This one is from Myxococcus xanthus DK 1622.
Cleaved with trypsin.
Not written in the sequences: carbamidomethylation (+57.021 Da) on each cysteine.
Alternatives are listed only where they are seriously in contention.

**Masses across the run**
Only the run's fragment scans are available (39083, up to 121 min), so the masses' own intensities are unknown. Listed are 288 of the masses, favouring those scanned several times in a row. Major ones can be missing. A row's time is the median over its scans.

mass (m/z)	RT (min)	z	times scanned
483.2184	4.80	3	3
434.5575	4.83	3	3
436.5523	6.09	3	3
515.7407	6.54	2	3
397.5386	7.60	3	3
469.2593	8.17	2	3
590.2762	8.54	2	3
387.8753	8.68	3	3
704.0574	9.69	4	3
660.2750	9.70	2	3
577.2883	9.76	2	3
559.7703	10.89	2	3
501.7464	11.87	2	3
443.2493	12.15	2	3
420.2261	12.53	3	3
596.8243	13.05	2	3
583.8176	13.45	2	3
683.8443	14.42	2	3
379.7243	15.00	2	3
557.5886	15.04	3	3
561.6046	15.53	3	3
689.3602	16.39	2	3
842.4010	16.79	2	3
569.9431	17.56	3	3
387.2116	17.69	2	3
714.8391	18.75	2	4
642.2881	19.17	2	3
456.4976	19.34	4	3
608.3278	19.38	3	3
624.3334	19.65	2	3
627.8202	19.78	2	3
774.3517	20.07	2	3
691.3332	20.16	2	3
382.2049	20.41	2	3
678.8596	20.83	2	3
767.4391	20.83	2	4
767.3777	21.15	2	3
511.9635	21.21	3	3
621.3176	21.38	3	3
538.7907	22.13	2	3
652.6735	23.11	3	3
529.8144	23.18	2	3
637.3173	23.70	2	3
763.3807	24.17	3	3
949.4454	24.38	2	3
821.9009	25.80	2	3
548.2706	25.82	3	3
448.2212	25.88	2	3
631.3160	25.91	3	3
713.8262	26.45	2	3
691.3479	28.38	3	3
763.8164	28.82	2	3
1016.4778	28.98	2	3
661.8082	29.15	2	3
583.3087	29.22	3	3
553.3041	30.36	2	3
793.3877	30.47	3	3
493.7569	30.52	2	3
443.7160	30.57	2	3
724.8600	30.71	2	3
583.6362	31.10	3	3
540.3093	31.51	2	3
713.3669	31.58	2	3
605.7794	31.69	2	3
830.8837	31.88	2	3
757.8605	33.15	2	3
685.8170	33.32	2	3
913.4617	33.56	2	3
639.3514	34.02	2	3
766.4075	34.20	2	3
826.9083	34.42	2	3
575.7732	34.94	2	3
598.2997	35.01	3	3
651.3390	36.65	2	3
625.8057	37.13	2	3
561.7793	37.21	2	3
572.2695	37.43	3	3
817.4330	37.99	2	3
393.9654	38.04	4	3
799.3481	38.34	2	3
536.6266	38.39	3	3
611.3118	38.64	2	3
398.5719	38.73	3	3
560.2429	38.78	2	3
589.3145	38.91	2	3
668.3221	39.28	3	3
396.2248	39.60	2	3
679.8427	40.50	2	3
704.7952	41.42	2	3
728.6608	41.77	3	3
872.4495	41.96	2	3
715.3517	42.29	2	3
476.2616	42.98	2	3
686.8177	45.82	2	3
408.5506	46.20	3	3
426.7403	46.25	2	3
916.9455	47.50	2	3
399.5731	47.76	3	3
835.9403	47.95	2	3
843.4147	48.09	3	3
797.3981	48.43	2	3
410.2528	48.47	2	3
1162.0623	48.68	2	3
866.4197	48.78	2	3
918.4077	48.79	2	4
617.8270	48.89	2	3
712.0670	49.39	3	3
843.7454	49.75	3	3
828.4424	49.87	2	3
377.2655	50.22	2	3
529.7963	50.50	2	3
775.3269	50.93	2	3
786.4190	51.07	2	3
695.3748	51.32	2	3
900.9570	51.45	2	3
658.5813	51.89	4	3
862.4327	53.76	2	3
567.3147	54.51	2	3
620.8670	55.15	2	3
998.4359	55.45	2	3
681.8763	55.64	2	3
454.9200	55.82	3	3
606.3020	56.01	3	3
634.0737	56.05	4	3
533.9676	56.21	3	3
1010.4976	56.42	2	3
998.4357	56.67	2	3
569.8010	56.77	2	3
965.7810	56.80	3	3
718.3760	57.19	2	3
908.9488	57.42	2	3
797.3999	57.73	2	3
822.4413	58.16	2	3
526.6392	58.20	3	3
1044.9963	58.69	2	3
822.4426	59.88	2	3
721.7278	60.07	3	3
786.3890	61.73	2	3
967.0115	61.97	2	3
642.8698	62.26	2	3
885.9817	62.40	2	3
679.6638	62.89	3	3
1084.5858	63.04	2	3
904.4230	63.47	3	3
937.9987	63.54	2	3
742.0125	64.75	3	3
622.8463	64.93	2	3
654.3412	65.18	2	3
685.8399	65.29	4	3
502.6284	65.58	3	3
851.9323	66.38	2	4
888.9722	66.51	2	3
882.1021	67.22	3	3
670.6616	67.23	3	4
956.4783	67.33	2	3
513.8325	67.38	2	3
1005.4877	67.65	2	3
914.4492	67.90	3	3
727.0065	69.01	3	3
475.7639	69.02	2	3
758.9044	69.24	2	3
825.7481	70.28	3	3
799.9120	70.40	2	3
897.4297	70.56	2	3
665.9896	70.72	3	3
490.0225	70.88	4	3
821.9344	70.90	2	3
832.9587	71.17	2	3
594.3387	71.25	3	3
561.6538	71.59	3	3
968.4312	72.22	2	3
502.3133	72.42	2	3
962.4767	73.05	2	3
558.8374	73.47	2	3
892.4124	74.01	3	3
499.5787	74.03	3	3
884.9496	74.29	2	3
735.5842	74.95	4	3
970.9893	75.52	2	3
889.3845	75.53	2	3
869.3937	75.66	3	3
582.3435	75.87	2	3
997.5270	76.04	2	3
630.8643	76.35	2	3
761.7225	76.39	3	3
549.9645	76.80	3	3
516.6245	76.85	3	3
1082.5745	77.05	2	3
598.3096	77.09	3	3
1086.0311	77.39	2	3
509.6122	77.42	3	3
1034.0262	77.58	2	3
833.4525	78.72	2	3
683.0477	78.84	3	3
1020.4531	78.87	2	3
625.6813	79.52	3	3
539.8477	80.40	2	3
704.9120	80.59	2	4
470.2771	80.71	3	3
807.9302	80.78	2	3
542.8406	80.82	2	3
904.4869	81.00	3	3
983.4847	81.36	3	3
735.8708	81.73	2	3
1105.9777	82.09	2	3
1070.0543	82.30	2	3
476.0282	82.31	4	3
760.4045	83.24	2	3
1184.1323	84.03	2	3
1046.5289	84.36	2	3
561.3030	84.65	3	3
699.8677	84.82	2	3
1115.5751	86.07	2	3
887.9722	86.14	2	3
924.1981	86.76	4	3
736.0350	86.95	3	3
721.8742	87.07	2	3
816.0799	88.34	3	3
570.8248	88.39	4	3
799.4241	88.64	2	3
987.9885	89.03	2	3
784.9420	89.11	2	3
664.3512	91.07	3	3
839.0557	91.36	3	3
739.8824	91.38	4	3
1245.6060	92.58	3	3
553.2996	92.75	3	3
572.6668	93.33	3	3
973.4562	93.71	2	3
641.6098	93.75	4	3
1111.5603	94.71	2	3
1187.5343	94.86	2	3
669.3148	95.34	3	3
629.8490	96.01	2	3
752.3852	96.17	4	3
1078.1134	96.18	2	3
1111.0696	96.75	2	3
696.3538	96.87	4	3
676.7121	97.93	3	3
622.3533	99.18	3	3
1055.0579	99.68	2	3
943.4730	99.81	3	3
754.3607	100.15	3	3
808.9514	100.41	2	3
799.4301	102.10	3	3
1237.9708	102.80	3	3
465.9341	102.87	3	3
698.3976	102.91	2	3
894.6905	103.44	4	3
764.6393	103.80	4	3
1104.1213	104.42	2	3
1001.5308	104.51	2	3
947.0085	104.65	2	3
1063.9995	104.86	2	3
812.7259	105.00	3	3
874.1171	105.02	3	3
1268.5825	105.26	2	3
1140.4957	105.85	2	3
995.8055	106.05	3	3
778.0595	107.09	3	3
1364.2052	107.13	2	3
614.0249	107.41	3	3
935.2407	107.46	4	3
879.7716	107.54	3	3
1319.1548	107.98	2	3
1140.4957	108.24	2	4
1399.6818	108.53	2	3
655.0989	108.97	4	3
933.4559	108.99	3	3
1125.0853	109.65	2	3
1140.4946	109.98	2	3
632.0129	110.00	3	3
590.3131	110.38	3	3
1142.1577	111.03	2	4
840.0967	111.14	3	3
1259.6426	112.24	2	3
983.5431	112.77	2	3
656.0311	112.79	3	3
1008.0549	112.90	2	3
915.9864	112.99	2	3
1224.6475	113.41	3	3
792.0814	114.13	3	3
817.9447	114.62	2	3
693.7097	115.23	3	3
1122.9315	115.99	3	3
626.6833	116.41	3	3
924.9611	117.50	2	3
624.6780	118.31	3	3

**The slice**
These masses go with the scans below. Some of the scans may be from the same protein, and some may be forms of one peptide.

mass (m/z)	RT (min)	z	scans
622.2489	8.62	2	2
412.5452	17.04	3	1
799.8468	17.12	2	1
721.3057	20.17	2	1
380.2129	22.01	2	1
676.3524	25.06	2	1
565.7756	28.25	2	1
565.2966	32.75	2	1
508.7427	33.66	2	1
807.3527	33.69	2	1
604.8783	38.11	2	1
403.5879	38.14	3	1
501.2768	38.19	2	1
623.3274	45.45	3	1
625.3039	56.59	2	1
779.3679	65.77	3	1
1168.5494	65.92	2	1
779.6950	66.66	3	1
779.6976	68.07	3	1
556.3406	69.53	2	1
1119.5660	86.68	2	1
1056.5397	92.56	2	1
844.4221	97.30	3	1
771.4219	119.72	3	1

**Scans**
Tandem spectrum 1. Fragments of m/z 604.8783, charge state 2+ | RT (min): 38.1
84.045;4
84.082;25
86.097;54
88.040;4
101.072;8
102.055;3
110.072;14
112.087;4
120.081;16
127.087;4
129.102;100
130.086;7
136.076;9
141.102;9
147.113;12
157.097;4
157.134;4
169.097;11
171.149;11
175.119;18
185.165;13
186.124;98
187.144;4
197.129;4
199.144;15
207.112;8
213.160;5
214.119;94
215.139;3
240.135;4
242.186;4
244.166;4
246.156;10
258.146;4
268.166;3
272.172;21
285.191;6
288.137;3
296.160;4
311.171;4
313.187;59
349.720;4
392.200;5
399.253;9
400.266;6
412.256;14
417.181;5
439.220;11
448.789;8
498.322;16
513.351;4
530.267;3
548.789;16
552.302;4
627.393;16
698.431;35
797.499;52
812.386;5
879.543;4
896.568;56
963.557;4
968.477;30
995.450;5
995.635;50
Annotation: 175.119 (y1 +R); 272.172 (y2 +P); 400.266 (y3 +K); 513.351 (y4 +L); 627.393 (y5 +N); 698.431 (y6 +A); 349.720 (y6(2+)); 797.499 (y7 +V); 399.253 (y7(2+)); 896.568 (y8 +V); 448.789 (y8(2+)); 995.635 (y9 +V); 498.322 (y9(2+)); 214.119 (b2 +NV); 313.187 (b3 +V); 412.256 (b4 +V); 879.543 (y8-NH3); 296.160 (b3-NH3); 186.124 (a2); 285.191 (a3); 171.149 (VV-CO internal); 199.144 (VV internal); 84.082 (imm(K-NH3)); 86.097 (imm(L/I)); 112.087 (imm(R-NH3))
First choice: NVVVVANLKPR - 0.99
From: Methionine--tRNA ligase (metG, Q1D8K2)
Probable second peptide in the scan: IKGVMEIYEK [z=2] - 147.113 (y1); 242.186 (b2); 439.220 (y3); 552.302 (y4); 812.386 (y6); 968.477 (y8)

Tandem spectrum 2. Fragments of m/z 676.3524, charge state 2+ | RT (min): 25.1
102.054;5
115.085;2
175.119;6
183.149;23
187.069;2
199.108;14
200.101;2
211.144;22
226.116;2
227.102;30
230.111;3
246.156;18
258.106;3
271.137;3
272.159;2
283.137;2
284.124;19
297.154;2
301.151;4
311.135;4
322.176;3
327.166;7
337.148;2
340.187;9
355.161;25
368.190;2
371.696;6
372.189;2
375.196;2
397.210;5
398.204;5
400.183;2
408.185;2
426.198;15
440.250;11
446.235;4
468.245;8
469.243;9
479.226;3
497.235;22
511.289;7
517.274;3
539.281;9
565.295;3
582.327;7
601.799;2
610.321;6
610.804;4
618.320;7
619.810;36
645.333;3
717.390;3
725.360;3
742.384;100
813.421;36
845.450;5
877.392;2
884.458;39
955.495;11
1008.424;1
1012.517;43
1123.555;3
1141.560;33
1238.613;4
Annotation: 175.119 (y1 +R); 246.156 (y2 +A); 375.196 (y3 +E); 446.235 (y4 +A); 517.274 (y5 +A); 645.333 (y6 +Q); 742.384 (y7 +P); 371.696 (y7(2+)); 813.421 (y8 +A); 884.458 (y9 +A); 955.495 (y10 +A); 1012.517 (y11 +G); 1141.560 (y12 +E); 1238.613 (y13 +P); 619.810 (y13(2+)); 211.144 (b2 +LP); 340.187 (b3 +E); 397.210 (b4 +G); 468.245 (b5 +A); 539.281 (b6 +A); 610.321 (b7 +A); 725.360 (y7-NH3); 398.204 (y8-H2O(2+)); 469.243 (y10-H2O(2+)); 1123.555 (y12-H2O); 610.804 (y13-H2O(2+)); 322.176 (b3-H2O); 183.149 (a2); 440.250 (a5); 511.289 (a6); 582.327 (a7); 199.108 (PE-CO internal); 200.101 (QA internal); 227.102 (PE internal); 258.106 (EGA internal); 284.124 (PEG internal); 297.154 (APQ internal); 355.161 (PEGA internal); 368.190 (AAPQ internal); 400.183 (QAAE internal); 426.198 (PEGAA internal); 497.235 (PQAAE internal); 102.054 (imm(E))
First choice: LPEGAAAPQAAEAR - 0.99
From: Methionine--tRNA ligase (metG, Q1D8K2)

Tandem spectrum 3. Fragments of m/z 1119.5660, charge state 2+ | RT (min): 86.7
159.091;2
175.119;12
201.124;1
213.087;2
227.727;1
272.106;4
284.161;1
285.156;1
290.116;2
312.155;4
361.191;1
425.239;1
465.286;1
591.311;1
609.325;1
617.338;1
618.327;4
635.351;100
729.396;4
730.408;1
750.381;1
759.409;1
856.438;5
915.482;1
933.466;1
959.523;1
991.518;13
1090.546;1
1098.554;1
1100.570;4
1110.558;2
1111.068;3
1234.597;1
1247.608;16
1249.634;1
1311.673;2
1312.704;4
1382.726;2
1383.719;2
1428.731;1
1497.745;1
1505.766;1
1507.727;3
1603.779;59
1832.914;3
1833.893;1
Annotation: 175.119 (y1 +R); 635.351 (y5); 750.381 (y6 +D); 991.518 (y8 +QL); 1497.745 (y12); 290.116 (b3 +GTM); 856.438 (b8); 1247.608 (b11 +YLD); 1603.779 (b14 +QLD); 617.338 (y5-H2O); 618.327 (y5-NH3); 1832.914 (y15-NH3); 272.106 (b3-H2O); 1110.558 (parent-H2O(2+)); 1111.068 (parent-NH3(2+)); 213.087 (DP internal)
First choice: GTMVPVRDYLDQLDPSYLR - 0.90
From: Methionine--tRNA ligase (metG, Q1D8K2)

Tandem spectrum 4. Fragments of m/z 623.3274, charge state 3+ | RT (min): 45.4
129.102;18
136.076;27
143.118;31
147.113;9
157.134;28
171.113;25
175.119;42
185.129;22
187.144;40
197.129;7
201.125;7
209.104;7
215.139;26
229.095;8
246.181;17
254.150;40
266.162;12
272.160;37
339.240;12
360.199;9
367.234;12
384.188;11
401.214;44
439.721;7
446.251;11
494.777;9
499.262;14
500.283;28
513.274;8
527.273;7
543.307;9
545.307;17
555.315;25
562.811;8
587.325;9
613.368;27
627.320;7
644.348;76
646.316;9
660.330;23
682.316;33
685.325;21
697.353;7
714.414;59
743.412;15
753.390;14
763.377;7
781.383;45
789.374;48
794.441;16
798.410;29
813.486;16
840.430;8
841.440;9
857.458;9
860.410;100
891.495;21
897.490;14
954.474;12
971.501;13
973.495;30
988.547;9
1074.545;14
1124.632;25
Annotation: 175.119 (y1 +R); 360.199 (y3 +AN); 587.325 (y5 +NL); 644.348 (y6 +G); 743.412 (y7 +V); 857.458 (y8 +N); 971.501 (y9 +N); 499.262 (b4); 685.325 (b6 +GE); 798.410 (b7 +L); 627.320 (y6-NH3); 840.430 (y8-NH3); 954.474 (y9-NH3); 527.273 (y10-NH3(2+)); 781.383 (b7-NH3)
First choice: QRVN[Deamidated]GELVNNVGNLANR - 0.99
From: Methionine--tRNA ligase (metG, Q1D8K2)

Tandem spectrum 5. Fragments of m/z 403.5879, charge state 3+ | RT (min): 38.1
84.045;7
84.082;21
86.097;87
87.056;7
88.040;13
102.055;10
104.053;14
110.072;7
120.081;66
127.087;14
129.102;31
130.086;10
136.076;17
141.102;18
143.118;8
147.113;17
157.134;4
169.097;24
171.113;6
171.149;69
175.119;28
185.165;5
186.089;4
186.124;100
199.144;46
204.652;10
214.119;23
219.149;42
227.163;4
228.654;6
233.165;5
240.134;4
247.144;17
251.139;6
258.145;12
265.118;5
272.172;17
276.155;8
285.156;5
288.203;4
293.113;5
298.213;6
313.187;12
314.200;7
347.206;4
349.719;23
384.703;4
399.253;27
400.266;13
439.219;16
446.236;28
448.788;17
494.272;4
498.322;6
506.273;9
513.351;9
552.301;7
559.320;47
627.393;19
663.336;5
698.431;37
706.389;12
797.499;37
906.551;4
The same neutral mass as scan 1, at another charge and at about the same time. The peaks in common include scan 1's y4, y5, y6, y6(2+), y7, y7(2+), y8(2+) and y9(2+).
Annotation: 175.119 (y1 +R); 272.172 (y2 +P); 400.266 (y3 +K); 513.351 (y4 +L); 627.393 (y5 +N); 314.200 (y5(2+)); 698.431 (y6 +A); 349.719 (y6(2+)); 797.499 (y7 +V); 399.253 (y7(2+)); 448.788 (y8(2+) +V); 498.322 (y9(2+) +V); 214.119 (b2 +NV); 313.187 (b3 +V); 87.056 (a1); 186.124 (a2); 143.118 (VA-CO internal); 171.113 (VA internal); 171.149 (VV-CO internal); 186.089 (AN internal); 199.144 (VV internal); 285.156 (VAN internal); 298.213 (VVV internal); 84.082 (imm(K-NH3)); 86.097 (imm(L/I))
First choice: NVVVVANLKPR - 0.99
From: Methionine--tRNA ligase (metG, Q1D8K2)

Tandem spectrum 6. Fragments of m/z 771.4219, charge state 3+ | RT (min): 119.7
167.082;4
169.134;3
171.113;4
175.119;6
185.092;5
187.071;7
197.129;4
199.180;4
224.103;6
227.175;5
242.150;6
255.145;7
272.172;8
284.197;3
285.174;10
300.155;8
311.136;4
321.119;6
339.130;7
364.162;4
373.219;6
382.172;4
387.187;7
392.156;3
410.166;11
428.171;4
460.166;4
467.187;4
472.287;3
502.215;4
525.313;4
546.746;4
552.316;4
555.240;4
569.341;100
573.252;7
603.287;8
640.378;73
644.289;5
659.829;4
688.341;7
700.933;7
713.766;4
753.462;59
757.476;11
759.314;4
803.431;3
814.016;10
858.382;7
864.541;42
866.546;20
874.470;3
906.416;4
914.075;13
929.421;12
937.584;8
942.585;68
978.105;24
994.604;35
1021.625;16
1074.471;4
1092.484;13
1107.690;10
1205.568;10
Annotation: 175.119 (y1 +R); 272.172 (y2 +P); 373.219 (y3 +T); 472.287 (y4 +V); 569.341 (y5 +P); 285.174 (y5(2+)); 640.378 (y6 +A); 753.462 (y7 +L); 866.546 (y8 +L); 937.584 (y9 +A); 994.604 (y10 +G); 1107.690 (y11 +L); 187.071 (b2 +AD); 300.155 (b3 +L); 387.187 (b4 +S); 502.215 (b5 +D); 573.252 (b6 +A); 644.289 (b7 +A); 759.314 (b8 +D); 858.382 (b9 +V); 929.421 (b10 +A); 1092.484 (b11 +Y); 1205.568 (b12 +L); 255.145 (y2-NH3); 552.316 (y5-NH3); 555.240 (b6-H2O); 1074.471 (b11-H2O); 169.134 (PV-CO internal); 171.113 (VA internal); 197.129 (PV internal); 199.180 (LL-CO internal); 227.175 (LL internal); 242.150 (LGA internal); 284.197 (LLG internal)
First choice: ADLSDAADVAYLLGALLAPVTPR - 0.99
From: Methionine--tRNA ligase (metG, Q1D8K2)

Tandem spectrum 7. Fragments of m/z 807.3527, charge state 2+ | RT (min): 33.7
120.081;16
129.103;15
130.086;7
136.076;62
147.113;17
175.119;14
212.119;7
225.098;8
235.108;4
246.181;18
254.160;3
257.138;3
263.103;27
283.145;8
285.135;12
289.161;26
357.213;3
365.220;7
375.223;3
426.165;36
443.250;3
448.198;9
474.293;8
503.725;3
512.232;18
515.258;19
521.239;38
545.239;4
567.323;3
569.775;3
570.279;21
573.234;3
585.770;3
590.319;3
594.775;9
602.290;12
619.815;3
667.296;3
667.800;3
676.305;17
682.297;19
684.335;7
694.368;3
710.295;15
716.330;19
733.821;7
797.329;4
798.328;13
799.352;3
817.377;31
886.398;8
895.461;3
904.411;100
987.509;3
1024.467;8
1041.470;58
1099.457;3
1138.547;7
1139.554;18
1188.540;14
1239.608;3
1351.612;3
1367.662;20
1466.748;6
Annotation: 175.119 (y1 +R); 289.161 (y2 +N); 515.258 (y4 +PE); 602.290 (y5 +S); 716.330 (y6 +N); 817.377 (y7 +T); 904.411 (y8 +S); 1041.470 (y9 +H); 521.239 (y9(2+)); 1188.540 (y10 +F); 594.775 (y10(2+)); 1351.612 (y11 +Y); 676.305 (y11(2+)); 733.821 (y12(2+) +D); 263.103 (b2 +FD); 426.165 (b3 +Y); 573.234 (b4 +F); 710.295 (b5 +H); 797.329 (b6 +S); 1099.457 (b9 +TNS); 886.398 (y8-H2O); 512.232 (y9-H2O(2+)); 585.770 (y10-H2O(2+)); 667.296 (y11-H2O(2+)); 667.800 (y11-NH3(2+)); 235.108 (a2); 545.239 (a4); 682.297 (a5); 225.098 (HS internal); 257.138 (FH-CO internal); 285.135 (FH internal); 448.198 (YFH internal); 120.081 (imm(F)); 136.076 (imm(Y))
First choice: FDYFHSTNSPENR - 0.99
From: Methionine--tRNA ligase (metG, Q1D8K2)

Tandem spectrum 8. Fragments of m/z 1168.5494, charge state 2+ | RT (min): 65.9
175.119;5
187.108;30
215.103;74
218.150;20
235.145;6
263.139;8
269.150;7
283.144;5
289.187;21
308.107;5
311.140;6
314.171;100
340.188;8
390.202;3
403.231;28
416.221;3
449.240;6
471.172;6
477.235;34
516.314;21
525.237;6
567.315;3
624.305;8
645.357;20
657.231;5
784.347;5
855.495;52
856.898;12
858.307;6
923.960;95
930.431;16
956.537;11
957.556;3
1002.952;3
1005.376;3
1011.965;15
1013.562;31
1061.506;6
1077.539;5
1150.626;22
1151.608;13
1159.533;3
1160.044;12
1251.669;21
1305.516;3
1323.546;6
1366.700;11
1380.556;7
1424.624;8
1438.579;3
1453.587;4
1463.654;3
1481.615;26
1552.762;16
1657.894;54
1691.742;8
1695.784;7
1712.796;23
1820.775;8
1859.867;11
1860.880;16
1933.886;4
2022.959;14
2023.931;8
Annotation: 218.150 (y2 +AK); 289.187 (y3 +A); 403.231 (y4 +N); 516.314 (y5 +L); 645.357 (y6 +E); 855.495 (y8 +PI); 956.537 (y9 +T); 1013.562 (y10 +G); 1150.626 (y11 +H); 1251.669 (y12 +T); 1366.700 (y13 +D); 1552.762 (y15 +AD); 1712.796 (y16 +C); 856.898 (y16(2+)); 1859.867 (y17 +F); 930.431 (y17(2+)); 1011.965 (y18(2+) +Y); 1061.506 (y19(2+) +V); 215.103 (b2 +DV); 314.171 (b3 +V); 477.235 (b4 +Y); 624.305 (b5 +F); 1323.546 (b11); 1380.556 (b12 +G); 1481.615 (b13 +T); 1691.742 (b15 +PI); 1820.775 (b16 +E); 1933.886 (b17 +L); 1695.784 (y16-NH3); 1002.952 (y18-H2O(2+)); 1305.516 (b11-H2O); 187.108 (a2); 449.240 (a4); 1159.533 (parent-H2O(2+)); 1160.044 (parent-NH3(2+)); 235.145 (VY-CO internal); 263.139 (VY internal); 283.144 (YF-CO internal); 308.107 (FC internal); 311.140 (YF internal); 340.188 (PIE internal); 471.172 (YFC internal); 567.315 (PIELN internal); 1860.880 (y17+i)
First choice: DVVYFCADDTHGTPIELNAAK - 0.99
From: Methionine--tRNA ligase (metG, Q1D8K2)

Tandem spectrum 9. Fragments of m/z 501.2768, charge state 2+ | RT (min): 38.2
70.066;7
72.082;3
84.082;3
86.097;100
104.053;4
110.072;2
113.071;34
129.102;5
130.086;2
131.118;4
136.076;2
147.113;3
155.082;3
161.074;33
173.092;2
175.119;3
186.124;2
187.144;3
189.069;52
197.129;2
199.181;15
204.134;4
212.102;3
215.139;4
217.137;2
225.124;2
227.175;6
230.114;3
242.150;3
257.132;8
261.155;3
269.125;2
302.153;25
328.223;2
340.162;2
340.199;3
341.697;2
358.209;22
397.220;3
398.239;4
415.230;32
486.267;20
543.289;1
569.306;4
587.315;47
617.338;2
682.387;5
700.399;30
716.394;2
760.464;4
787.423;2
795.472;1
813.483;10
Annotation: 147.113 (y1 +K); 204.134 (y2 +G); 261.155 (y3 +G); 358.209 (y4 +P); 486.267 (y6 +AG); 700.399 (y8 +LT); 813.483 (y9 +L); 189.069 (b2 +GM); 302.153 (b3 +L); 129.102 (y1-H2O); 130.086 (y1-NH3); 186.124 (y2-H2O); 340.199 (y4-H2O); 682.387 (y8-H2O); 341.697 (y8-H2O(2+)); 795.472 (y9-H2O); 398.239 (y9-H2O(2+)); 569.306 (b6-H2O); 161.074 (a2); 155.082 (GP internal); 173.092 (TA internal); 187.144 (LT-CO internal); 197.129 (LT-H2O internal); 199.181 (LL-CO internal); 212.102 (GPG internal); 215.139 (LT internal); 227.175 (LL internal); 230.114 (TAG internal); 269.125 (GPGG internal); 328.223 (LLT internal); 70.066 (imm(P)); 84.082 (imm(K-NH3)); 86.097 (imm(L/I)); 104.053 (imm(M))
First choice: GMLLTAGPGGK - 0.99
From: Methionine--tRNA ligase (metG, Q1D8K2)

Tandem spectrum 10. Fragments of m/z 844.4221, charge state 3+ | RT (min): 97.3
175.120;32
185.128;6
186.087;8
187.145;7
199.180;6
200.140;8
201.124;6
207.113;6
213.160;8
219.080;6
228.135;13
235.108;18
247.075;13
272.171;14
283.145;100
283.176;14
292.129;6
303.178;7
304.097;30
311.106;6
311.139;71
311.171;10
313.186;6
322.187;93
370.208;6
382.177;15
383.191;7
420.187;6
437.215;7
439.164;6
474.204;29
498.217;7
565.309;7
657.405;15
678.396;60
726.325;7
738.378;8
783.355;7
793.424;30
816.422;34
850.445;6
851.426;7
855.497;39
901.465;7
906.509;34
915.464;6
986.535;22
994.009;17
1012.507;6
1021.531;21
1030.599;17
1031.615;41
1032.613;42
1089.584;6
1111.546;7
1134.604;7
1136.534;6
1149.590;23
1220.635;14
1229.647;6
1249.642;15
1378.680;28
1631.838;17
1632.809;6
Annotation: 175.120 (y1 +R); 322.187 (y2 +F); 437.215 (y3 +D); 565.309 (y4 +K); 678.396 (y5 +L); 793.424 (y6 +N[Deamidated]); 906.509 (y7 +L); 1021.531 (y8 +D); 1134.604 (y9 +L); 1249.642 (y10 +D); 1378.680 (y11 +E); 1631.838 (y14 +PGV); 816.422 (y14(2+)); 901.465 (y16(2+) +LG); 994.009 (y18(2+) +AN); 311.139 (b2 +YF); 474.204 (b3 +Y); 420.187 (y3-NH3); 1136.534 (b11-NH3); 283.145 (a2); 186.087 (AN internal); 200.140 (NL-CO internal); 207.113 (YA-CO internal); 228.135 (NL internal); 235.108 (YA internal); 311.171 (GPGV internal); 370.208 (AANL internal); 382.177 (FYA internal); 383.191 (PGVE internal); 498.217 (PGVED internal)
First choice: YFYAANLGPGVEDLDLN[Deamidated]LKDFR - 0.99
From: Methionine--tRNA ligase (metG, Q1D8K2)

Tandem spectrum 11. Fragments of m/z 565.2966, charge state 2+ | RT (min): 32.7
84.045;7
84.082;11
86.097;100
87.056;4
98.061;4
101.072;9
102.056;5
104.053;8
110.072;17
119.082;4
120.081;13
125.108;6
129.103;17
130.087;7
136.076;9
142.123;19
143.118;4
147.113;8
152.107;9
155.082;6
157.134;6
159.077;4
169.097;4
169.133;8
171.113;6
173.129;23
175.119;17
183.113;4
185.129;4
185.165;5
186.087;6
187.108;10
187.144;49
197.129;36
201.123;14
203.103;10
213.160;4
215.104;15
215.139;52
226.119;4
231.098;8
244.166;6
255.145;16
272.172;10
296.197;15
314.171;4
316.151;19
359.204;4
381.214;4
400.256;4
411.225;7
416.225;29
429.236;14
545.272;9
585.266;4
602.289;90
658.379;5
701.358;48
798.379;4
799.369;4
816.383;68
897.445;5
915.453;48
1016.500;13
Annotation: 175.119 (y1 +R); 272.172 (y2 +P); 359.204 (y3 +S); 416.225 (y4 +G); 545.272 (y5 +E); 602.289 (y6 +G); 701.358 (y7 +V); 816.383 (y8 +D); 915.453 (y9 +V); 1016.500 (y10 +T); 215.139 (b2 +LT); 429.236 (b4 +VD); 255.145 (y2-NH3); 585.266 (y6-NH3); 798.379 (y8-H2O); 897.445 (y9-H2O); 197.129 (b2-H2O); 296.197 (b3-H2O); 411.225 (b4-H2O); 187.144 (a2); 173.129 (TV-CO internal); 183.113 (TV-H2O internal); 187.108 (VD-CO internal); 201.123 (TV internal); 215.104 (VD internal); 314.171 (VDV internal); 316.151 (TVD internal); 84.045 (imm(E-H2O)); 86.097 (imm(L/I)); 102.056 (imm(E))
First choice: LTVDVGEGSPR - 0.99
From: Methionine--tRNA ligase (metG, Q1D8K2)

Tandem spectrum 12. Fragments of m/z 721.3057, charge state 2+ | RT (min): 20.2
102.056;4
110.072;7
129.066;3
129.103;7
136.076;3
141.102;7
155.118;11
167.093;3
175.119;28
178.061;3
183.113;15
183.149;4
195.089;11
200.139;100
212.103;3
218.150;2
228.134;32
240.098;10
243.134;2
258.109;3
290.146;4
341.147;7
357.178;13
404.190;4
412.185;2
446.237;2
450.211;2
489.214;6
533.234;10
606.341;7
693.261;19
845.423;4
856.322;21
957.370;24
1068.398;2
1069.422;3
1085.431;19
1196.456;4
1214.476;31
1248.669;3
Annotation: 175.119 (y1 +R); 290.146 (y2 +D); 404.190 (y3 +N); 533.234 (y4 +E); 693.261 (y5 +C); 856.322 (y6 +Y); 957.370 (y7 +T); 1085.431 (y8 +Q); 1214.476 (y9 +E); 228.134 (b2 +NI); 357.178 (b3 +E); 1068.398 (y8-NH3); 1196.456 (y9-H2O); 200.139 (a2); 240.098 (EQ-H2O internal); 243.134 (IE internal); 258.109 (EQ internal); 102.056 (imm(E)); 136.076 (imm(Y))
First choice: NIEQTYCENDR - 0.99
From: Methionine--tRNA ligase (metG, Q1D8K2)

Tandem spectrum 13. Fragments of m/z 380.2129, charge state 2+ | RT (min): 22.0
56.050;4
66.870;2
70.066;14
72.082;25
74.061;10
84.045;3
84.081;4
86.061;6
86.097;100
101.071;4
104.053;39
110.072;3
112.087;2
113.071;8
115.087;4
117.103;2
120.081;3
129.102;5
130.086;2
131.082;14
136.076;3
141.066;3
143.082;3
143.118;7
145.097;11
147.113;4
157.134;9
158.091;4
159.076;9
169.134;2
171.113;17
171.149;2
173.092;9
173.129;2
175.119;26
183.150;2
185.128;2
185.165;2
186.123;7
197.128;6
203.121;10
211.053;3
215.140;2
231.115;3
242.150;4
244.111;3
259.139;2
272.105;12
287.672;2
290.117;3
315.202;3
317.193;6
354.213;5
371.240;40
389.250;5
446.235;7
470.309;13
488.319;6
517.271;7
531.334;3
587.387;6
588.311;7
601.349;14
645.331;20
Annotation: 175.119 (y1 +R); 371.240 (y3 +PV); 470.309 (y4 +V); 601.349 (y5 +M); 159.076 (b2 +GT); 290.117 (b3 +M); 158.091 (y1-NH3); 354.213 (y3-NH3); 141.066 (b2-H2O); 272.105 (b3-H2O); 131.082 (a2); 70.066 (imm(P)); 72.082 (imm(V)); 74.061 (imm(T)); 104.053 (imm(M)); 112.087 (imm(R-NH3))
First choice: GTMVPVR - 0.98
From: Methionine--tRNA ligase (metG, Q1D8K2)

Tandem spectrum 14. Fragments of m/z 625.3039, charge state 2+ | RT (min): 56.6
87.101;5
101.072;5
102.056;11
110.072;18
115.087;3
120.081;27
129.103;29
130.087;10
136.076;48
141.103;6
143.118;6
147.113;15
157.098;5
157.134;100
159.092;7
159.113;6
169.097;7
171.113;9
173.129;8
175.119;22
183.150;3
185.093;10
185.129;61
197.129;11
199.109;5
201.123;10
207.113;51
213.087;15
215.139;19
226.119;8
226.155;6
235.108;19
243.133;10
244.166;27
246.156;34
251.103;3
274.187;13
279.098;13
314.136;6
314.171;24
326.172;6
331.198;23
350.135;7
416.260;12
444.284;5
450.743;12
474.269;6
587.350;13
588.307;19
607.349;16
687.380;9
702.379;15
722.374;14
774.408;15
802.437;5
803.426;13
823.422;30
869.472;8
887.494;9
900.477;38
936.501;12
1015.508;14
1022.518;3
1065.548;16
Annotation: 175.119 (y1 +R); 246.156 (y2 +A); 474.269 (y4 +ID); 587.350 (y5 +L); 702.379 (y6 +D); 803.426 (y7 +T); 900.477 (y8 +P); 450.743 (y8(2+)); 1015.508 (y9 +D); 235.108 (b2 +AY); 350.135 (b3 +D); 207.113 (a2); 314.136 (DPT internal); 136.076 (imm(Y))
First choice: AYDPTDLIDAR - 0.90
From: Methionine--tRNA ligase (metG, Q1D8K2)

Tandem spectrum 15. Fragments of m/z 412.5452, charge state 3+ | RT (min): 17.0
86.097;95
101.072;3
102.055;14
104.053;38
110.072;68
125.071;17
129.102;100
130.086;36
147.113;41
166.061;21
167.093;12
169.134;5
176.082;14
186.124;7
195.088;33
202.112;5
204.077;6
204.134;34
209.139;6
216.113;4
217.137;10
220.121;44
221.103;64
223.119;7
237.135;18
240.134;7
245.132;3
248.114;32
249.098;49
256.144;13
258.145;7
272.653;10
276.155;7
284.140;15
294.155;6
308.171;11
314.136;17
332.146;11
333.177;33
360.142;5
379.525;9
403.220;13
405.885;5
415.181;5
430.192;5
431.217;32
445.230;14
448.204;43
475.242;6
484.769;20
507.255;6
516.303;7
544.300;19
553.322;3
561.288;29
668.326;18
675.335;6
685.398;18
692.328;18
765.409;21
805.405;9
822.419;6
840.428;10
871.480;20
Annotation: 147.113 (y1 +K); 276.155 (y2 +E); 333.177 (y3 +G); 167.093 (y3(2+)); 448.204 (y4 +N[Deamidated]); 561.288 (y5 +L); 692.328 (y6 +M); 805.405 (y7 +L); 379.525 (y10(3+) +HGH); 237.135 (b2 +VH); 294.155 (b3 +G); 431.217 (b4 +H); 216.113 (b4(2+)); 544.300 (b5 +L); 272.653 (b5(2+)); 675.335 (b6 +M); 129.102 (y1-H2O); 130.086 (y1-NH3); 258.145 (y2-H2O); 430.192 (y4-H2O); 209.139 (a2); 403.220 (a4); 516.303 (a5); 195.088 (HG internal); 217.137 (LM-CO internal); 245.132 (LM internal); 308.171 (GHL internal); 332.146 (HGH internal); 415.181 (LN[Deamidated]GE internal); 445.230 (HGHL internal); 86.097 (imm(L/I)); 102.055 (imm(E)); 104.053 (imm(M)); 110.072 (imm(H))
First choice: VHGHLMLN[Deamidated]GEK - 0.99
From: Methionine--tRNA ligase (metG, Q1D8K2)

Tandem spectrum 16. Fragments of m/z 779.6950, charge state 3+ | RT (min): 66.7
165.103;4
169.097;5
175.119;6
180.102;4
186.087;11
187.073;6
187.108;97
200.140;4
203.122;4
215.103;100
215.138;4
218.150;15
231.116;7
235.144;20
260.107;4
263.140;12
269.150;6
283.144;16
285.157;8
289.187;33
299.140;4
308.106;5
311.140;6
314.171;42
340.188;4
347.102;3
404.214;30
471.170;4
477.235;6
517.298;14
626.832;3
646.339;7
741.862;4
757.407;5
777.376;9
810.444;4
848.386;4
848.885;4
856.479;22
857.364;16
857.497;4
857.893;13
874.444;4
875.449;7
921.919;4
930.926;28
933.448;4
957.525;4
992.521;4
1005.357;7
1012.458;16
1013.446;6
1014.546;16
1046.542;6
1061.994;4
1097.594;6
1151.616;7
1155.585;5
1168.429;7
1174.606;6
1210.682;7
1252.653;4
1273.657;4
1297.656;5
Compared with scan 8, the neutral mass is about 0.98 Da heavier. Shared peaks include that scan's b2, b3, b4, y2 and y3. Shifted by that mass: that scan's y4 to 404.214, y5 to 517.298, y6 to 646.339, y8 to 856.479, y9 to 957.525.
Annotation: 218.150 (y2 +AK); 289.187 (y3 +A); 404.214 (y4 +N[Deamidated]); 517.298 (y5 +L); 646.339 (y6 +E); 856.479 (y8 +PI); 957.525 (y9 +T); 1014.546 (y10 +G); 1151.616 (y11 +H); 1252.653 (y12 +T); 626.832 (y12(2+)); 741.862 (y14(2+) +DD); 777.376 (y15(2+) +A); 930.926 (y17(2+) +FC); 1012.458 (y18(2+) +Y); 1061.994 (y19(2+) +V); 215.103 (b2 +DV); 314.171 (b3 +V); 477.235 (b4 +Y); 200.140 (y2-H2O); 848.386 (y16-H2O(2+)); 848.885 (y16-NH3(2+)); 921.919 (y17-H2O(2+)); 187.108 (a2); 187.073 (AD internal); 235.144 (VY-CO internal); 263.140 (VY internal); 283.144 (YF-CO internal); 308.106 (FC internal); 311.140 (YF internal); 340.188 (PIE internal); 347.102 (CAD internal); 471.170 (YFC internal)
First choice: DVVYFCADDTHGTPIELN[Deamidated]AAK - 0.99
From: Methionine--tRNA ligase (metG, Q1D8K2)

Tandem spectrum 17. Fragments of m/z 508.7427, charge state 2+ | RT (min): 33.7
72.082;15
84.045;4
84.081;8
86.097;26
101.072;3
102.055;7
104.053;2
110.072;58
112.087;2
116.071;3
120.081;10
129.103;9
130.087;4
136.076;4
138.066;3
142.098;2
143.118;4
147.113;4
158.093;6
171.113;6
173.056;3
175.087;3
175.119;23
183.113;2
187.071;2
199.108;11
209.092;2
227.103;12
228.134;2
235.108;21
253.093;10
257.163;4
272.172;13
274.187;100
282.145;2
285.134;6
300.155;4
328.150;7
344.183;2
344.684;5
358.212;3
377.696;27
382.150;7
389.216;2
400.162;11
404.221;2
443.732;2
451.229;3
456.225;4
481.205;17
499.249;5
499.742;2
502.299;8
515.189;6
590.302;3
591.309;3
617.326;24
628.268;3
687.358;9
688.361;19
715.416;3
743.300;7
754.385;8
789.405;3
Annotation: 175.119 (y1 +R); 274.187 (y2 +V); 389.216 (y3 +D); 502.299 (y4 +L); 617.326 (y5 +D); 754.385 (y6 +H); 377.696 (y6(2+)); 451.229 (y7(2+) +F); 400.162 (b3 +DFH); 515.189 (b4 +D); 628.268 (b5 +L); 743.300 (b6 +D); 158.093 (y1-NH3); 257.163 (y2-NH3); 382.150 (b3-H2O); 235.108 (a2); 499.742 (parent-H2O(2+)); 253.093 (HD internal); 285.134 (FH internal); 481.205 (HDLD internal); 72.082 (imm(V)); 86.097 (imm(L/I)); 110.072 (imm(H)); 112.087 (imm(R-NH3)); 120.081 (imm(F))
First choice: DFHDLDVR - 0.99
From: Methionine--tRNA ligase (metG, Q1D8K2)

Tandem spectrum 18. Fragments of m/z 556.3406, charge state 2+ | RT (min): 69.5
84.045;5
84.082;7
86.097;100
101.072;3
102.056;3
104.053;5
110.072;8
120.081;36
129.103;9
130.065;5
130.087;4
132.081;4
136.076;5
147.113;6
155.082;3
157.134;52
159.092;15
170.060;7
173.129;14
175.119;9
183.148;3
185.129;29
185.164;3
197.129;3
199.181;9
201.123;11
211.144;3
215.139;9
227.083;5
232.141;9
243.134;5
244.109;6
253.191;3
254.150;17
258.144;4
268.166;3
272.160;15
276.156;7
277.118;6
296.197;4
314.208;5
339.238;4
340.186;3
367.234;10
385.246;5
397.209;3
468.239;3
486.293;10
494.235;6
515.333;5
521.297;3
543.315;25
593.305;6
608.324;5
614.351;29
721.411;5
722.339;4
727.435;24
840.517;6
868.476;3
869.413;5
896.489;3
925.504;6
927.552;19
Annotation: 147.113 (y1 +K); 276.156 (y2 +E); 486.293 (y4 +PL); 543.315 (y5 +G); 614.351 (y6 +A); 727.435 (y7 +L); 840.517 (y8 +L); 927.552 (y9 +S); 185.129 (b2 +AL); 272.160 (b3 +S); 385.246 (b4 +L); 129.103 (y1-H2O); 130.087 (y1-NH3); 258.144 (y2-H2O); 254.150 (b3-H2O); 367.234 (b4-H2O); 157.134 (a2); 155.082 (GP internal); 173.129 (LS-CO internal); 183.148 (PL-CO internal); 201.123 (LS internal); 211.144 (PL internal); 215.139 (LE-CO internal); 243.134 (LE internal); 268.166 (GPL internal); 296.197 (LSL-H2O internal); 314.208 (LSL internal); 340.186 (PLE internal); 397.209 (GPLE internal); 84.045 (imm(E-H2O)); 84.082 (imm(K-NH3)); 86.097 (imm(L/I)); 102.056 (imm(E))
First choice: ALSLLAGPLEK - 0.99
From: Methionine--tRNA ligase (metG, Q1D8K2)

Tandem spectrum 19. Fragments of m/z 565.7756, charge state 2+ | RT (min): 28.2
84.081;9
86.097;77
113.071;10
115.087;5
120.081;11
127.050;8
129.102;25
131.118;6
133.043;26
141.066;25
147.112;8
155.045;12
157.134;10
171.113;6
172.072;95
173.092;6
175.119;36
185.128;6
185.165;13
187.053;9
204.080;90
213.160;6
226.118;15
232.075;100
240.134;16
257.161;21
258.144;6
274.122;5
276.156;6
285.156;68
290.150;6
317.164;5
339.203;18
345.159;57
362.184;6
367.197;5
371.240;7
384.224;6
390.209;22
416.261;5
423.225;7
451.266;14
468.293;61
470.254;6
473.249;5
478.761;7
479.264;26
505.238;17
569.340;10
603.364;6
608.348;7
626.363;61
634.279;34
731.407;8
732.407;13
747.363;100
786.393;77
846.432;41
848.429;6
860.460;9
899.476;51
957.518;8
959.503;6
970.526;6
Annotation: 175.119 (y1 +R); 371.240 (y3 +PV); 468.293 (y4 +P); 569.340 (y5 +T); 626.363 (y6 +G); 786.393 (y7 +C); 899.476 (y8 +L); 232.075 (b2 +CA); 345.159 (b3 +L); 257.161 (y2-NH3); 451.266 (y4-NH3); 608.348 (y6-H2O); 133.043 (a1); 204.080 (a2); 317.164 (a3); 157.134 (AL-CO internal); 185.128 (AL internal); 274.122 (LC internal); 86.097 (imm(L/I))
First choice: CALCGTPPVR - 0.99
From: Methionine--tRNA ligase (metG, Q1D8K2)
Probable second peptide in the scan: GNLVLEDQSR [z=2] - 172.072 (b2); 285.156 (b3); 384.224 (b4); 390.209 (y3); 505.238 (y4); 634.279 (y5); 747.363 (y6); 846.432 (y7)

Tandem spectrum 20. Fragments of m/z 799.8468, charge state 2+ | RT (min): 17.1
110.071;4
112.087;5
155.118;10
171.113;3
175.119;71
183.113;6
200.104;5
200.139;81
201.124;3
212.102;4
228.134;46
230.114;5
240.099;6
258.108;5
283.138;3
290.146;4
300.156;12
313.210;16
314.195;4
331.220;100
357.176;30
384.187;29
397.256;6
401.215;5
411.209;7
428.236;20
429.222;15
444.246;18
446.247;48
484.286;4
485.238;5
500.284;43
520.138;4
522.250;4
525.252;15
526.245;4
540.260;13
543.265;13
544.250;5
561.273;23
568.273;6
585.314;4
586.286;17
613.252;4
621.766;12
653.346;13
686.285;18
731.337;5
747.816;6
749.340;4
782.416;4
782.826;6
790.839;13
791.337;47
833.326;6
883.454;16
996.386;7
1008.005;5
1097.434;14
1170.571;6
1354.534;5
Against scan 12, the neutral mass is about 157.08 Da heavier. Shared peaks include that scan's b2, b3 and y1. Shifted by that mass: that scan's y3 to 561.273 (y4 here).
Annotation: 175.119 (y1 +R); 331.220 (y2 +R); 446.247 (y3 +D); 561.273 (y4 +N[Deamidated]); 621.766 (y9(2+)); 686.285 (y10(2+) +E); 228.134 (b2 +NI); 357.176 (b3 +E); 485.238 (b4 +Q); 586.286 (b5 +T); 749.340 (b6 +Y); 313.210 (y2-H2O); 314.195 (y2-NH3); 428.236 (y3-H2O); 429.222 (y3-NH3); 543.265 (y4-H2O); 544.250 (y4-NH3); 833.326 (y6-NH3); 996.386 (y7-NH3); 1097.434 (y8-NH3); 613.252 (y9-NH3(2+)); 1354.534 (y10-NH3); 568.273 (b5-H2O); 731.337 (b6-H2O); 200.139 (a2); 790.839 (parent-H2O(2+)); 791.337 (parent-NH3(2+)); 212.102 (QT-H2O internal); 230.114 (QT internal); 240.099 (EQ-H2O internal); 258.108 (EQ internal); 520.138 (CEN[Deamidated]D internal); 112.087 (imm(R-NH3))
First choice: NIEQTYCEN[Deamidated]DRR - 0.99
From: Methionine--tRNA ligase (metG, Q1D8K2)

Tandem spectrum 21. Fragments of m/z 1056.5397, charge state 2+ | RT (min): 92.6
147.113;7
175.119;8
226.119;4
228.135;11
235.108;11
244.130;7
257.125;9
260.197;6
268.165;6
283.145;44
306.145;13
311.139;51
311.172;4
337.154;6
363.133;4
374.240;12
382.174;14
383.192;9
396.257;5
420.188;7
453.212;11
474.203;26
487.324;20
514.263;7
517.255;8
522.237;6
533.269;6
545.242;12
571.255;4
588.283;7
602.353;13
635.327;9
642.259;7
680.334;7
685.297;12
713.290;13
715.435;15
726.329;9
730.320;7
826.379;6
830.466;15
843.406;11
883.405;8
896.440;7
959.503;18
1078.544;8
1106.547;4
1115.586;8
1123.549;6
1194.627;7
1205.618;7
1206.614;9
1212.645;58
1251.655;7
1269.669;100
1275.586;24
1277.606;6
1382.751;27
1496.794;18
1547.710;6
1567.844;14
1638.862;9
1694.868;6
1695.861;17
Relative to scan 10, this peptide measures about 419.18 Da lighter. The peaks in common include that scan's b2 and b3. Moved by the same mass: scan 10's y6 to 374.240 (y3 here), y7 to 487.324 (y4 here), y8 to 602.353 (y5 here), y9 to 715.435 (y6 here), y10 to 830.466 (y7 here).
Annotation: 147.113 (y1 +K); 260.197 (y2 +L); 374.240 (y3 +N); 487.324 (y4 +L); 602.353 (y5 +D); 715.435 (y6 +L); 830.466 (y7 +D); 959.503 (y8 +E); 1115.586 (y10 +GV); 1212.645 (y11 +P); 1269.669 (y12 +G); 1382.751 (y13 +L); 1496.794 (y14 +N); 1567.844 (y15 +A); 1638.862 (y16 +A); 311.139 (b2 +YF); 474.203 (b3 +Y); 545.242 (b4 +A); 730.320 (b6 +AN); 843.406 (b7 +L); 1194.627 (y11-H2O); 1251.655 (y12-H2O); 713.290 (b6-NH3); 826.379 (b7-NH3); 883.405 (b8-NH3); 283.145 (a2); 228.135 (NL internal); 235.108 (YA internal); 257.125 (AAN internal); 268.165 (LGP internal); 306.145 (YAA internal); 311.172 (GPGV internal); 382.174 (FYA internal); 383.192 (PGVE internal); 420.188 (YAAN internal); 453.212 (FYAA internal)
First choice: YFYAANLGPGVEDLDLNLK - 0.99
From: Methionine--tRNA ligase (metG, Q1D8K2)

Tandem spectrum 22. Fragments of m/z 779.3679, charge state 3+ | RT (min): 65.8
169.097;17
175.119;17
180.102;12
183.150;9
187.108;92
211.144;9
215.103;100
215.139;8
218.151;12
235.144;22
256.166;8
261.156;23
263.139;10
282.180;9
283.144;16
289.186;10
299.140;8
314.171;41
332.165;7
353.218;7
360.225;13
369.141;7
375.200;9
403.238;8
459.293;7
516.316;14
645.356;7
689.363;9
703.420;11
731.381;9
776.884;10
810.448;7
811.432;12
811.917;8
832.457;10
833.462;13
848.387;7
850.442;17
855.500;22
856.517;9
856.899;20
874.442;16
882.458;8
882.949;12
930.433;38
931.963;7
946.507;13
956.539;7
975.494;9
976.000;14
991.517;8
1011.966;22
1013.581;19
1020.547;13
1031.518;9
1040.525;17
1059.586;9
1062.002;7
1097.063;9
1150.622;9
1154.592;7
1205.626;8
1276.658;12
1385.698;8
The same neutral mass as scan 8, in a different charge state and at about the same time. The peaks in common include scan 8's y5, y6, y8, y9, y11, y16(2+), y17(2+) and y18(2+).
Annotation: 218.151 (y2 +AK); 289.186 (y3 +A); 516.316 (y5 +LN); 645.356 (y6 +E); 855.500 (y8 +PI); 956.539 (y9 +T); 1150.622 (y11 +HG); 776.884 (y15(2+)); 856.899 (y16(2+) +C); 930.433 (y17(2+) +F); 1011.966 (y18(2+) +Y); 215.103 (b2 +DV); 314.171 (b3 +V); 848.387 (y16-NH3(2+)); 187.108 (a2); 183.150 (PI-CO internal); 211.144 (PI internal); 235.144 (VY-CO internal); 263.139 (VY internal)
First choice: DVVYFCADDTHGTPIELNAAK - 0.99
From: Methionine--tRNA ligase (metG, Q1D8K2)

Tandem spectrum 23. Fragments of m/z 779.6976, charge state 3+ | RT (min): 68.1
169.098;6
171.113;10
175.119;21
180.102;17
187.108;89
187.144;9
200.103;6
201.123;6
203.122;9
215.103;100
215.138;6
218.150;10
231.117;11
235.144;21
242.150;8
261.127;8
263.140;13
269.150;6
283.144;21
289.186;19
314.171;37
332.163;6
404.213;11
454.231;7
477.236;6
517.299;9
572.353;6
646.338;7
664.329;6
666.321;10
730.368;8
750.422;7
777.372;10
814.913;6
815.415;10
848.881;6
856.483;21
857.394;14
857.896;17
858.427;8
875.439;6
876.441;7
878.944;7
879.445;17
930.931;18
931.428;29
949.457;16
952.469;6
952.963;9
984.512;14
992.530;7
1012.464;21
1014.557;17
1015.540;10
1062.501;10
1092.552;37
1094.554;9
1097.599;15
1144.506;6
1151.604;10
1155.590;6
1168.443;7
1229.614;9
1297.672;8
Same precursor as scan 16. Recurring here: that scan's y5, y6, y8, y10, y11, y15(2+), y17(2+) and y18(2+).
Annotation: 218.150 (y2 +AK); 289.186 (y3 +A); 404.213 (y4 +N[Deamidated]); 517.299 (y5 +L); 646.338 (y6 +E); 856.483 (y8 +PI); 1014.557 (y10 +GT); 1151.604 (y11 +H); 777.372 (y15(2+)); 857.394 (y16(2+) +C); 930.931 (y17(2+) +F); 1012.464 (y18(2+) +Y); 215.103 (b2 +DV); 314.171 (b3 +V); 477.236 (b4 +Y); 201.123 (y2-NH3); 848.881 (y16-NH3(2+)); 1168.443 (b10-H2O); 187.108 (a2); 235.144 (VY-CO internal); 263.140 (VY internal); 857.896 (y16(2+)+i); 931.428 (y17(2+)+i)
First choice: DVVYFCADDTHGTPIELN[Deamidated]AAK - 0.99
From: Methionine--tRNA ligase (metG, Q1D8K2)

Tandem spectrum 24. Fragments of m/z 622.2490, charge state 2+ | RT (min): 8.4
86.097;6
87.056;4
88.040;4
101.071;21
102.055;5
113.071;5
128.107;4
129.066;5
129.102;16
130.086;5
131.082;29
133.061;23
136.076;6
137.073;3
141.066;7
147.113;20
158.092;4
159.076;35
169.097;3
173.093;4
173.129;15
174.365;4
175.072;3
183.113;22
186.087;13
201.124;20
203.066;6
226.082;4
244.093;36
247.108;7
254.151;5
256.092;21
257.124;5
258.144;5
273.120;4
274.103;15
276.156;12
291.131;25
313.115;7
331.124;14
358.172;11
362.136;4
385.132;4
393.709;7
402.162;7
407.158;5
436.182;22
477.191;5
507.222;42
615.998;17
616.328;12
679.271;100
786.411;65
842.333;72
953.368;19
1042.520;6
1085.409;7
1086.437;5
Annotation: 147.113 (y1 +K); 276.156 (y2 +E); 436.182 (y3 +C); 507.222 (y4 +A); 679.271 (y6 +GD); 842.333 (y7 +Y); 1085.409 (y9 +DQ); 159.076 (b2 +AS); 274.103 (b3 +D); 402.162 (b4 +Q); 129.102 (y1-H2O); 130.086 (y1-NH3); 258.144 (y2-H2O); 953.368 (y8-NH3); 477.191 (y8-NH3(2+)); 141.066 (b2-H2O); 256.092 (b3-H2O); 385.132 (b4-NH3); 131.082 (a2); 175.072 (SD-CO internal); 203.066 (SD internal); 244.093 (DQ internal); 313.115 (SDQ-H2O internal); 331.124 (SDQ internal); 407.158 (DQY internal); 88.040 (imm(D)); 101.071 (imm(Q)); 102.055 (imm(E)); 136.076 (imm(Y))
First choice: ASDQYGDACEK - 0.99
From: Methionine--tRNA ligase (metG, Q1D8K2)

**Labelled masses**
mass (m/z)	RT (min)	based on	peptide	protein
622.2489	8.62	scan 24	ASDQYGDACEK	metG
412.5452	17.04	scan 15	VHGHLMLN[Deamidated]GEK	metG
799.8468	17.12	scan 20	NIEQTYCEN[Deamidated]DRR	metG
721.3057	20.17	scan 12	NIEQTYCENDR	metG
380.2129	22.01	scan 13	GTMVPVR	metG
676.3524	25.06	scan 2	LPEGAAAPQAAEAR	metG
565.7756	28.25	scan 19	CALCGTPPVR	metG
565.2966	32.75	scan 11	LTVDVGEGSPR	metG
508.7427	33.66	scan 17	DFHDLDVR	metG
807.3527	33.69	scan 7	FDYFHSTNSPENR	metG
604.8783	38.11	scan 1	NVVVVANLKPR	metG
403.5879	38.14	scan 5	NVVVVANLKPR	metG
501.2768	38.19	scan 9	GMLLTAGPGGK	metG
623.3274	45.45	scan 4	QRVN[Deamidated]GELVNNVGNLANR	metG
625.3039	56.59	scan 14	AYDPTDLIDAR	metG
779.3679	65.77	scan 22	DVVYFCADDTHGTPIELNAAK	metG
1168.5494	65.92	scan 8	DVVYFCADDTHGTPIELNAAK	metG
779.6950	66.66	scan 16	DVVYFCADDTHGTPIELN[Deamidated]AAK	metG
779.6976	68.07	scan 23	DVVYFCADDTHGTPIELN[Deamidated]AAK	metG
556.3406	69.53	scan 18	ALSLLAGPLEK	metG
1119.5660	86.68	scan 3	GTMVPVRDYLDQLDPSYLR	metG
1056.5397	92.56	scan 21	YFYAANLGPGVEDLDLNLK	metG
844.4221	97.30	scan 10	YFYAANLGPGVEDLDLN[Deamidated]LKDFR	metG
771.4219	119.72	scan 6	ADLSDAADVAYLLGALLAPVTPR	metG

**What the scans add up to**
- Scans 1, 2, 3, 4, 5, 6, 7, 8, 9, 10, 11, 12, 13, 14, 15, 16, 17, 18, 19, 20, 21, 22, 23 and 24: 20 peptides of Methionine--tRNA ligase (metG, Q1D8K2). These scans cover residues 42-62, 81-101, 121-132, 148-158, 162-182, 321-331, 337-405, 475-497, 551-564, 628-638, 657-667 and 676-686 of its 703 residues.